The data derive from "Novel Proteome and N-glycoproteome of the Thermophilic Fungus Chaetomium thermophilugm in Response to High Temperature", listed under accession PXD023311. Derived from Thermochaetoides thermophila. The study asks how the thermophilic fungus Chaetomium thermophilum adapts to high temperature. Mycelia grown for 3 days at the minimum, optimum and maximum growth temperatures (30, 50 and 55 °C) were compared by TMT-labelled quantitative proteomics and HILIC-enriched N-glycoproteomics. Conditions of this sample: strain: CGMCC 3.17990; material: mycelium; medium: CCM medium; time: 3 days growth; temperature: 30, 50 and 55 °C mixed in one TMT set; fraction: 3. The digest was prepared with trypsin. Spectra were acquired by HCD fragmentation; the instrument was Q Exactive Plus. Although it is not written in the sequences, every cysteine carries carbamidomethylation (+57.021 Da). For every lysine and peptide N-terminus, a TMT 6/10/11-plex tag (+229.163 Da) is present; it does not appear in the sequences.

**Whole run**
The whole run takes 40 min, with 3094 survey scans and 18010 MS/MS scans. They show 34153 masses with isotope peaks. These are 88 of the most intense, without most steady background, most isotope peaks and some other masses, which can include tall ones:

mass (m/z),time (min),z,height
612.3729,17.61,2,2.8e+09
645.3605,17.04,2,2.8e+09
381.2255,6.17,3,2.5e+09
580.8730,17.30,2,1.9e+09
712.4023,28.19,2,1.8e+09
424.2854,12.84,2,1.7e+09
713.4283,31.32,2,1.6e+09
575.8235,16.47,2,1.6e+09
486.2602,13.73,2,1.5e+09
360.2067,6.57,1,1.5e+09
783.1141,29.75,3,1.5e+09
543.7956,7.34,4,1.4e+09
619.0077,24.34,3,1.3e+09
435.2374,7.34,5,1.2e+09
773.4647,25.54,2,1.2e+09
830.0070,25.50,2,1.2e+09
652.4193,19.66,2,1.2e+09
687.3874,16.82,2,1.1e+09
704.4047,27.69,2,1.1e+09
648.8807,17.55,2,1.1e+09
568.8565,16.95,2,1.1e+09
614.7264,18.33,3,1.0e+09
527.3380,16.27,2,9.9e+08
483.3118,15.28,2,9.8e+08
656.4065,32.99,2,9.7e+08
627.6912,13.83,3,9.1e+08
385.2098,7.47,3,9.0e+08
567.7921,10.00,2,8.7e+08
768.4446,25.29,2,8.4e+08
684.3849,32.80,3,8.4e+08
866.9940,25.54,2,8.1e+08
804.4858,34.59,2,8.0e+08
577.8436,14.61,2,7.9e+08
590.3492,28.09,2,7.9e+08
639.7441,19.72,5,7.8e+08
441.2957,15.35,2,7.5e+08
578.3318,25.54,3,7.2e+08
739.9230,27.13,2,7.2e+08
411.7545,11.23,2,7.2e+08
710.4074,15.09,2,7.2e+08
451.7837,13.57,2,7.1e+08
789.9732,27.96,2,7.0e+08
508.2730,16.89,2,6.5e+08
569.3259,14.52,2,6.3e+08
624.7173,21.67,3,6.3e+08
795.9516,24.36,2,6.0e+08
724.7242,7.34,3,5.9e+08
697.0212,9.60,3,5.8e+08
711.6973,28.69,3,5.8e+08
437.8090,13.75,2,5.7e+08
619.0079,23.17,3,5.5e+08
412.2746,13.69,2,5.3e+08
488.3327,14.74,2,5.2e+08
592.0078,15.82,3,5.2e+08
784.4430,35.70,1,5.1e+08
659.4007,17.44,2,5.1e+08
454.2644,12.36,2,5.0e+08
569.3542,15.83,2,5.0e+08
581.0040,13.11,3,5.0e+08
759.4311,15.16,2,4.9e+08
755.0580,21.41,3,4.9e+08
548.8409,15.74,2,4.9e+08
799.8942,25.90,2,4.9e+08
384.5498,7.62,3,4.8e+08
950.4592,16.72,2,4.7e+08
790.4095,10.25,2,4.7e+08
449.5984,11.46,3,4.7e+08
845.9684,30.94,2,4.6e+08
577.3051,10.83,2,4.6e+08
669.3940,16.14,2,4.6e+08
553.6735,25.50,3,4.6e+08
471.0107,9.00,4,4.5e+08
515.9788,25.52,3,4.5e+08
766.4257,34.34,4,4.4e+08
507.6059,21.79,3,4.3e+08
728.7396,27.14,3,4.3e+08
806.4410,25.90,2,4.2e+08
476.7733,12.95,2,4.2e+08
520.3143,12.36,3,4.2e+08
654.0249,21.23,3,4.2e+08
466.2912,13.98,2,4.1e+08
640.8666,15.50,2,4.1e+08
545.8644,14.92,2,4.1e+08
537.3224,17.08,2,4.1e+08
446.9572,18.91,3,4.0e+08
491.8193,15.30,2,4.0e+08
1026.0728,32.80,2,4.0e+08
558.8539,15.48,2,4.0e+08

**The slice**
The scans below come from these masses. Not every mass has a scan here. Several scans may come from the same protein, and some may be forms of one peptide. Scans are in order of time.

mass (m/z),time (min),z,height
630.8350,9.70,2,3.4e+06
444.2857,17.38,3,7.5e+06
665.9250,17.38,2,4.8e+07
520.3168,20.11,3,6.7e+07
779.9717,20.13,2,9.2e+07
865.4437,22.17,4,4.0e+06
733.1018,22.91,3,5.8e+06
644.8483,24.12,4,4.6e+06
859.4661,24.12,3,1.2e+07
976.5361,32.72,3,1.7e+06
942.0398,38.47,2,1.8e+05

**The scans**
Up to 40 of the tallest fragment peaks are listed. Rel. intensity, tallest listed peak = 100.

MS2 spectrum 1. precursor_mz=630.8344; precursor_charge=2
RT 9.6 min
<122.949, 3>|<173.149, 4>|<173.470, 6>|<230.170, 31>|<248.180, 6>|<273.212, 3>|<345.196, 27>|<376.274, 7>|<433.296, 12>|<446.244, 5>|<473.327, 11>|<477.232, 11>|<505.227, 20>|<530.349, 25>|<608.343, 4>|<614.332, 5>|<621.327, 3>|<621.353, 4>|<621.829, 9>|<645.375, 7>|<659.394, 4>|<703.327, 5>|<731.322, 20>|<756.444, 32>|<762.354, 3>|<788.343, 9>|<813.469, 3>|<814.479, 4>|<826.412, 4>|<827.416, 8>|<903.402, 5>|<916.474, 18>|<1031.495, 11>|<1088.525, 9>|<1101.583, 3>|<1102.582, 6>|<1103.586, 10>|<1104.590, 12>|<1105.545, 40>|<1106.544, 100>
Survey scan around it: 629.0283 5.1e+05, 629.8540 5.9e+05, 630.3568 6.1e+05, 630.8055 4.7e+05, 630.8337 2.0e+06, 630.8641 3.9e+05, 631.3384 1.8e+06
Ions assigned:
376.274: y1 +K
473.327: y2 +P
530.349: y3 +G
659.394: y4 +E
756.444: y5 +P
916.474: y6 +C
345.196: b1 +D
505.227: b2 +C
731.322: b4 +PE
788.343: b5 +G
477.232: a2
703.327: a4
621.829: precursor-H2O^2+
230.170: intact tag
ID: DCPEGPK (confidence 99%)
Protein: DNA-binding protein hexbp-like protein (CTHT_0063610, G0SEG0, Chaetomium thermophilum)

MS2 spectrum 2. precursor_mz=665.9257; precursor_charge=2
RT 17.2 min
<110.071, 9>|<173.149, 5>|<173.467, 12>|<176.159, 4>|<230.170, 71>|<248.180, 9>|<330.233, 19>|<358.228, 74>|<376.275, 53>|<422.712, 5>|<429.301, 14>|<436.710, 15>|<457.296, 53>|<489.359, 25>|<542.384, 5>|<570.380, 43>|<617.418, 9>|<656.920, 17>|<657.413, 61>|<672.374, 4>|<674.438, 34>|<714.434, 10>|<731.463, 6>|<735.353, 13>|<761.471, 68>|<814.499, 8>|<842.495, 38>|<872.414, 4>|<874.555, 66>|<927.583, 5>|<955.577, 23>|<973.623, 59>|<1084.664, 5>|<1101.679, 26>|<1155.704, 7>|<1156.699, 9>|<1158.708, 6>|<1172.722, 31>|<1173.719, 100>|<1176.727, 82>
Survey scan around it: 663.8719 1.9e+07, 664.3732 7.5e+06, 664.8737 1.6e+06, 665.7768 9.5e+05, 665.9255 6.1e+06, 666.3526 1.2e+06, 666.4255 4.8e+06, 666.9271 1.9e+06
Ions assigned:
376.275: y1 +K
489.359: y2 +I
617.418: y3 +Q
674.438: y4 +G
761.471: y5 +S
874.555: y6 +L
973.623: y7 +V
358.228: b1 +Q
457.296: b2 +V
570.380: b3 +L
657.413: b4 +S
714.434: b5 +G
842.495: b6 +Q
955.577: b7 +I
330.233: a1
429.301: a2
542.384: a3
814.499: a6
927.583: a7
656.920: precursor-H2O^2+
230.170: intact tag
ID: QVLSGQIK (confidence 99%)
Protein: Saccharopine dehydrogenase [NADP(+), L-glutamate-forming] (CTHT_0065790, G0SGC1, Chaetomium thermophilum)

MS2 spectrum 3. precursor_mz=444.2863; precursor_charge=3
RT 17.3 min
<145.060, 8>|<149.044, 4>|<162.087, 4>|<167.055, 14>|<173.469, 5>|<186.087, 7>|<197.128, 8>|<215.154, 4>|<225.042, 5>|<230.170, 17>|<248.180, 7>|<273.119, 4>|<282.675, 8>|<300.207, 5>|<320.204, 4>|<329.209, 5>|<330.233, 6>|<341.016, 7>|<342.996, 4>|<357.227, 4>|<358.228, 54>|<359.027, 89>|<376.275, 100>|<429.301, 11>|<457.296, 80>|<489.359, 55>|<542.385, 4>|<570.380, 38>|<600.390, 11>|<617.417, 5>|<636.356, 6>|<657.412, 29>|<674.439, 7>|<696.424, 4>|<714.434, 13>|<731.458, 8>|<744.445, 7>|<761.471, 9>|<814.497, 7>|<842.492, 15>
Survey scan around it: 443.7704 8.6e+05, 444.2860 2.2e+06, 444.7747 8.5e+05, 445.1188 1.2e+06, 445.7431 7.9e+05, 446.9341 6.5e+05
The same neutral mass as scan 2, at another charge and at about the same time. The peaks in common include that scan's b4, b5, b6, y1, y2, y3, y4 and y5.
Ions assigned:
376.275: y1 +K
489.359: y2 +I
617.417: y3 +Q
674.439: y4 +G
761.471: y5 +S
358.228: b1 +Q
457.296: b2 +V
570.380: b3 +L
657.412: b4 +S
714.434: b5 +G
842.492: b6 +Q
600.390: y3-NH3
329.209: y4-NH3^2+
744.445: y5-NH3
696.424: b5-H2O
330.233: a1
429.301: a2
542.385: a3
814.497: a6
145.060: internal-SG
186.087: internal-GQ
273.119: internal-SGQ
230.170: intact tag
ID: QVLSGQIK (confidence 99%)
Protein: Saccharopine dehydrogenase [NADP(+), L-glutamate-forming] (CTHT_0065790, G0SGC1, Chaetomium thermophilum)

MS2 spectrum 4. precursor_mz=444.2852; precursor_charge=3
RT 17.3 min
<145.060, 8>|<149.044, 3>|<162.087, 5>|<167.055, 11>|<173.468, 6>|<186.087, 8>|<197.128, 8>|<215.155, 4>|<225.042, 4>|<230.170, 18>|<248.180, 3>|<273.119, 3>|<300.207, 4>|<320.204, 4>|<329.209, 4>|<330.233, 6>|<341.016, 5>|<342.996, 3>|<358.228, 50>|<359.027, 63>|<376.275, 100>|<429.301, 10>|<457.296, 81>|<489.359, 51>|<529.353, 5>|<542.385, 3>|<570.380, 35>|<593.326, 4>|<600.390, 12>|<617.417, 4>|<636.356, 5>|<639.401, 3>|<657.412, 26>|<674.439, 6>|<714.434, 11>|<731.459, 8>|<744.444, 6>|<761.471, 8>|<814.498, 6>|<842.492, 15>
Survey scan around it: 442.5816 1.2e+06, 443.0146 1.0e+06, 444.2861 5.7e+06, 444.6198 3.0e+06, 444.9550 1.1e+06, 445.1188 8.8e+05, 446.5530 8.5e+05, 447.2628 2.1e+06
Same neutral mass as scan 2, in a different charge state and at about the same time. The peaks in common include scan 2's b4, b5, b6, y1, y2, y3, y4 and y5.
Ions assigned:
376.275: y1 +K
489.359: y2 +I
617.417: y3 +Q
674.439: y4 +G
761.471: y5 +S
358.228: b1 +Q
457.296: b2 +V
570.380: b3 +L
657.412: b4 +S
714.434: b5 +G
842.492: b6 +Q
600.390: y3-NH3
329.209: y4-NH3^2+
744.444: y5-NH3
639.401: b4-H2O
330.233: a1
429.301: a2
542.385: a3
814.498: a6
145.060: internal-SG
186.087: internal-GQ
273.119: internal-SGQ
230.170: intact tag
ID: QVLSGQIK (confidence 99%)
Protein: Saccharopine dehydrogenase [NADP(+), L-glutamate-forming] (CTHT_0065790, G0SGC1, Chaetomium thermophilum)

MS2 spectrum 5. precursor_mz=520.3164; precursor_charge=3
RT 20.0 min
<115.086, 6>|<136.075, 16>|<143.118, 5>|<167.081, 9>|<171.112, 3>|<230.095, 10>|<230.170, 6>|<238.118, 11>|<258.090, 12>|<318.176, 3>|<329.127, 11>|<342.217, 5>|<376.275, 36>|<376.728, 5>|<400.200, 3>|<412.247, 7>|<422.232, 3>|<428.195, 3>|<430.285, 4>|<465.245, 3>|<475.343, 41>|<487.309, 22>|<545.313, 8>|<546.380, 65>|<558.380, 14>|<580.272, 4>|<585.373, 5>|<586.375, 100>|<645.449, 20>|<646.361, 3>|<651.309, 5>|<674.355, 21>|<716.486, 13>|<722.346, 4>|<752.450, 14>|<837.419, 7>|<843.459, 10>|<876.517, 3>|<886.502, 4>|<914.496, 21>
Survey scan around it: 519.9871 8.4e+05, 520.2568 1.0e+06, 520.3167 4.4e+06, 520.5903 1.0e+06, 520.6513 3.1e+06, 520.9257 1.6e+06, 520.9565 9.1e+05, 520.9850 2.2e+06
Ions assigned:
376.275: y1 +K
475.343: y2 +V
546.380: y3 +A
645.449: y4 +V
716.486: y5 +A
876.517: y6 +C
430.285: b2 +TV
487.309: b3 +G
586.375: b4 +V
843.459: b6 +PC
914.496: b7 +A
558.380: a4
886.502: a7
143.118: internal-AV-CO
171.112: internal-AV
230.095: internal-PC-CO
258.090: internal-PC
329.127: internal-PCA
428.195: internal-VPCA
230.170: intact tag
ID: TVGVPCAVAVK (confidence 99%)
Protein: Saccharopine dehydrogenase [NADP(+), L-glutamate-forming] (CTHT_0065790, G0SGC1, Chaetomium thermophilum)

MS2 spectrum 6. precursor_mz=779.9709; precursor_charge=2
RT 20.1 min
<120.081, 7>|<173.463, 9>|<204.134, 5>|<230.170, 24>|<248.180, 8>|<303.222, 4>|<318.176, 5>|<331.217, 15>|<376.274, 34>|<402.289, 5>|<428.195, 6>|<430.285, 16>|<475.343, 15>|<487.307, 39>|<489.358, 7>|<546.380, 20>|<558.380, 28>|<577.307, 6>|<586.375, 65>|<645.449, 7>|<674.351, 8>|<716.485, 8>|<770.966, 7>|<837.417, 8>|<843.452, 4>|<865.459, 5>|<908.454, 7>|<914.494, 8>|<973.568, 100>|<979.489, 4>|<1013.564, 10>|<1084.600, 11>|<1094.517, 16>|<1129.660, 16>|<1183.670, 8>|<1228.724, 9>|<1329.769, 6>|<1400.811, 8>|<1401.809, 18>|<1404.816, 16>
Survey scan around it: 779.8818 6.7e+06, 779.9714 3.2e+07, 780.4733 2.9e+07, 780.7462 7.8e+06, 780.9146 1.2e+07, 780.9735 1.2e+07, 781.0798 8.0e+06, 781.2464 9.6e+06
Same neutral mass as scan 5, at another charge and at about the same time. Recurring here: scan 5's b4, b6, b7, y1, y2, y3, y4 and y5.
Ions assigned:
376.274: y1 +K
475.343: y2 +V
546.380: y3 +A
645.449: y4 +V
716.485: y5 +A
973.568: y7 +PC
1129.660: y9 +GV
1228.724: y10 +V
331.217: b1 +T
430.285: b2 +V
487.307: b3 +G
586.375: b4 +V
843.452: b6 +PC
914.494: b7 +A
1013.564: b8 +V
1084.600: b9 +A
1183.670: b10 +V
303.222: a1
402.289: a2
558.380: a4
770.966: precursor-H2O^2+
428.195: internal-VPCA
230.170: intact tag
ID: TVGVPCAVAVK (confidence 99%)
Protein: Saccharopine dehydrogenase [NADP(+), L-glutamate-forming] (CTHT_0065790, G0SGC1, Chaetomium thermophilum)

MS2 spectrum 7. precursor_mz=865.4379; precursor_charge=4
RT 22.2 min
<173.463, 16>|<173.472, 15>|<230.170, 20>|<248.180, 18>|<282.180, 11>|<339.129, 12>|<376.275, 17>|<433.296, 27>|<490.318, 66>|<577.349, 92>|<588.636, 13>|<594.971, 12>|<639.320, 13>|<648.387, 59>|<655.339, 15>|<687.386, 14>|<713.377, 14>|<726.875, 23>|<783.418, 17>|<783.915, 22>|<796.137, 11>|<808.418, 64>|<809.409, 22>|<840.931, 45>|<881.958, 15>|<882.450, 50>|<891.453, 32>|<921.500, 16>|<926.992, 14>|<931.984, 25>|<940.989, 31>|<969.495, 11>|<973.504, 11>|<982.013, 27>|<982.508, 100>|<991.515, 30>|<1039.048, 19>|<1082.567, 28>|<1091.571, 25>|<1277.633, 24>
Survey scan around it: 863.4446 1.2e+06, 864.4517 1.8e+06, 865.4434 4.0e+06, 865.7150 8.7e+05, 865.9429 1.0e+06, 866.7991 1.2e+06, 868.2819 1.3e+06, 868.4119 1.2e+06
Ions assigned: none made
ID: none found

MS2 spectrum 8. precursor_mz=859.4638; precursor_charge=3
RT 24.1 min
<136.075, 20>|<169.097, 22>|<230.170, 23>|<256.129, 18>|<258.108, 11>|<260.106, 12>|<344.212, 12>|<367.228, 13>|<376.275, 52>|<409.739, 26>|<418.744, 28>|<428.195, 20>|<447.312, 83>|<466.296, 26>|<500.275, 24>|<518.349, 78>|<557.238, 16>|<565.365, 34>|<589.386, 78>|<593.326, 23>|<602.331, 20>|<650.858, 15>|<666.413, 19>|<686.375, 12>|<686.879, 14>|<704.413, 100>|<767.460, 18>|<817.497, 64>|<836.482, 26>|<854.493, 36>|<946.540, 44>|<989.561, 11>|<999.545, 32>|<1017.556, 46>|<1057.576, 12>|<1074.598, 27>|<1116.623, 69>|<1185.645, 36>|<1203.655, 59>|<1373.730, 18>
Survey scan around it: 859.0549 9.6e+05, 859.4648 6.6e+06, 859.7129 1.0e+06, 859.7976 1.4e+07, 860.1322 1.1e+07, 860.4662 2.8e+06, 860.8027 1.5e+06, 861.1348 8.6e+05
Ions assigned:
376.275: y1 +K
447.312: y2 +A
518.349: y3 +A
589.386: y4 +A
704.413: y5 +D
817.497: y6 +L
946.540: y7 +E
1074.598: y8 +Q
1373.730: y11 +PAM
367.228: b1 +H
466.296: b2 +V
565.365: b3 +V
666.413: b4 +T
767.460: b5 +T
854.493: b6 +S
1017.556: b7 +Y
1116.623: b8 +V
1203.655: b9 +S
602.331: b9^2+
650.858: b10^2+ +P
686.375: b11^2+ +A
1057.576: y8-NH3
836.482: b6-H2O
418.744: b6-H2O^2+
999.545: b7-H2O
500.275: b7-H2O^2+
1185.645: b9-H2O
593.326: b9-H2O^2+
989.561: a7
169.097: internal-PA
256.129: internal-SPA
258.108: internal-QE
260.106: internal-MQ
428.195: internal-PAMQ
557.238: internal-PAMQE
136.075: Y immonium
230.170: intact tag
686.879: b11^2+ 13C
ID: HVVTTSYVSPAMQELDAAAK (confidence 99%)
Protein: Saccharopine dehydrogenase [NADP(+), L-glutamate-forming] (CTHT_0065790, G0SGC1, Chaetomium thermophilum)

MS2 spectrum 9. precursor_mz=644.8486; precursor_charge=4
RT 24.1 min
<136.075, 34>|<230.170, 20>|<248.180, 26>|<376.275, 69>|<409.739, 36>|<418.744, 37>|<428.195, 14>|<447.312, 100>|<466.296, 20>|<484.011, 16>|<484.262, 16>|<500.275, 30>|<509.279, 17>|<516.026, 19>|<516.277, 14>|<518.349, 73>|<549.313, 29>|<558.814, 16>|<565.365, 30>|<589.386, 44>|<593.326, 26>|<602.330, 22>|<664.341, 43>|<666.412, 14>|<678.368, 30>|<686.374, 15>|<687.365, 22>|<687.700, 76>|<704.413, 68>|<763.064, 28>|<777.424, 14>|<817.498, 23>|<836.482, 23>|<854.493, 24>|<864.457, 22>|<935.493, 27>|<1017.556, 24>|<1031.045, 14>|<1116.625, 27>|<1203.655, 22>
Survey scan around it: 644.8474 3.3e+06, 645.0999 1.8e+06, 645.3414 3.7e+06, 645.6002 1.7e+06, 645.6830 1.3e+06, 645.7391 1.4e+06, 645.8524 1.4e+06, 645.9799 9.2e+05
The same neutral mass as scan 8, at another charge and at about the same time. Shared peaks include that scan's b9^2+, b11^2+, y1, y2, y3, y4, y5 and y6.
Ions assigned:
376.275: y1 +K
447.312: y2 +A
518.349: y3 +A
589.386: y4 +A
704.413: y5 +D
817.498: y6 +L
687.365: y11^2+
466.296: b2 +HV
565.365: b3 +V
666.412: b4 +T
854.493: b6 +TS
1017.556: b7 +Y
509.279: b7^2+
1116.625: b8 +V
558.814: b8^2+
1203.655: b9 +S
602.330: b9^2+
686.374: b11^2+ +PA
678.368: y11-H2O^2+
836.482: b6-H2O
418.744: b6-H2O^2+
500.275: b7-H2O^2+
593.326: b9-H2O^2+
428.195: internal-PAMQ
136.075: Y immonium
230.170: intact tag
ID: HVVTTSYVSPAMQELDAAAK (confidence 99%)
Protein: Saccharopine dehydrogenase [NADP(+), L-glutamate-forming] (CTHT_0065790, G0SGC1, Chaetomium thermophilum)

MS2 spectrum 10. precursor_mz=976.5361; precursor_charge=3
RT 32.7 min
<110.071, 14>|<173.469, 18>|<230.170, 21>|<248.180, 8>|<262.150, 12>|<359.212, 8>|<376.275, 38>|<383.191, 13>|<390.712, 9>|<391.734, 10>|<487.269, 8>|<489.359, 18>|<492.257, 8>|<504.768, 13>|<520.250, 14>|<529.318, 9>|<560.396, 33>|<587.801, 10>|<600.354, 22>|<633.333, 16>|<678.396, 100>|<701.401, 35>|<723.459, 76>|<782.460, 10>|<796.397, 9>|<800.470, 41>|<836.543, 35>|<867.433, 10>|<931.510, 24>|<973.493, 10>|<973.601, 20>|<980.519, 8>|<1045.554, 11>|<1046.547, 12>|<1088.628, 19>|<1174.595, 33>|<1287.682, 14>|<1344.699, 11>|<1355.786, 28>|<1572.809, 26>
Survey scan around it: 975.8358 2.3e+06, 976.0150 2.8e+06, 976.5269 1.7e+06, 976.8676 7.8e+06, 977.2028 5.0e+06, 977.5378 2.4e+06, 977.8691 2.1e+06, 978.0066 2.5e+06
Ions assigned:
376.275: y1 +K
489.359: y2 +I
560.396: y3 +A
723.459: y4 +Y
836.543: y5 +L
973.601: y6 +H
1088.628: y7 +D
1355.786: y10 +PGI
678.396: y10^2+
359.212: b1 +E
487.269: b3 +AG
600.354: b4 +I
701.401: b5 +T
800.470: b6 +V
931.510: b7 +M
1045.554: b8 +N
1174.595: b9 +E
1287.682: b10 +I
1344.699: b11 +G
1572.809: b13 +LD
782.460: b6-H2O
383.191: internal-GLDP
520.250: internal-PGIDH
633.333: internal-PGIDHL
110.071: H immonium
230.170: intact tag
ID: EAGITVMNEIGLDPGIDHLYAIK (confidence 99%)
Protein: Saccharopine dehydrogenase [NADP(+), L-glutamate-forming] (CTHT_0065790, G0SGC1, Chaetomium thermophilum)

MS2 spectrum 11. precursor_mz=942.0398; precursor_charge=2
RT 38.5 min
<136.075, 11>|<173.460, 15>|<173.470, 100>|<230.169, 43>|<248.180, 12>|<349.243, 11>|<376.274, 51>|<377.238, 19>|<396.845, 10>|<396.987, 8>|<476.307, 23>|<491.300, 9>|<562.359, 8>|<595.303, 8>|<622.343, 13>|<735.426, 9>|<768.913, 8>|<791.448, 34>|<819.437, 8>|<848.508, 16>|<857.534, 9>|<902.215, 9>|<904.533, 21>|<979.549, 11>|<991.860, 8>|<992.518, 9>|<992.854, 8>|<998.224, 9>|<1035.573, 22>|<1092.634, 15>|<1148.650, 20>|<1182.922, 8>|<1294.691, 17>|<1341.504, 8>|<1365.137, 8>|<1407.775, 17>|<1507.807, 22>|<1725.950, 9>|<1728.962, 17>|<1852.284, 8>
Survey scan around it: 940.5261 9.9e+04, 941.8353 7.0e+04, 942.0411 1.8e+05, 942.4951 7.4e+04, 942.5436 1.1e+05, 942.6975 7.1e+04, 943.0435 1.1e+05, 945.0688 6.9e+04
Ions assigned:
376.274: y1 +K
491.300: y2 +D
622.343: y3 +M
735.426: y4 +L
848.508: y5 +L
979.549: y6 +M
1092.634: y7 +L
1294.691: y9 +SD
1407.775: y10 +L
377.238: b1 +F
476.307: b2 +V
791.448: b5 +LSD
904.533: b6 +L
1035.573: b7 +M
1148.650: b8 +L
1507.807: b11 +LMD
349.243: a1
230.169: intact tag
ID: FVLSDLMLLMDK (confidence 99%)
Protein: MIT domain-containing protein (CTHT_0046930, G0S9S0, Chaetomium thermophilum)

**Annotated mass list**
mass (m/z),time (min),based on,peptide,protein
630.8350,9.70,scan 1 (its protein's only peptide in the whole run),DCPEGPK,DNA-binding protein hexbp-like protein (G0SEG0) (rests on one peptide)
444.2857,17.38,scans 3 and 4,QVLSGQIK,"Saccharopine dehydrogenase [NADP(+), L-glutamate-forming] (G0SGC1)"
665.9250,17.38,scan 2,QVLSGQIK,"Saccharopine dehydrogenase [NADP(+), L-glutamate-forming] (G0SGC1)"
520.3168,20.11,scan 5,TVGVPCAVAVK,"Saccharopine dehydrogenase [NADP(+), L-glutamate-forming] (G0SGC1)"
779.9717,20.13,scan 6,TVGVPCAVAVK,"Saccharopine dehydrogenase [NADP(+), L-glutamate-forming] (G0SGC1)"
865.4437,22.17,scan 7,unknown,-
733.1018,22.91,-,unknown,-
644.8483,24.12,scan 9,HVVTTSYVSPAMQELDAAAK,"Saccharopine dehydrogenase [NADP(+), L-glutamate-forming] (G0SGC1)"
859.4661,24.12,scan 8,HVVTTSYVSPAMQELDAAAK,"Saccharopine dehydrogenase [NADP(+), L-glutamate-forming] (G0SGC1)"
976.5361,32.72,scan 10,EAGITVMNEIGLDPGIDHLYAIK,"Saccharopine dehydrogenase [NADP(+), L-glutamate-forming] (G0SGC1)"
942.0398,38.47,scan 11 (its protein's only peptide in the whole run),FVLSDLMLLMDK,MIT domain-containing protein (G0S9S0) (rests on one peptide)

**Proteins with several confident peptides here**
- Scans 2, 3, 4, 5, 6, 8, 9 and 10: 4 peptides of Saccharopine dehydrogenase [NADP(+), L-glutamate-forming] (CTHT_0065790, G0SGC1, Chaetomium thermophilum). These scans cover residues 97-139 and 398-416 of its 450 residues.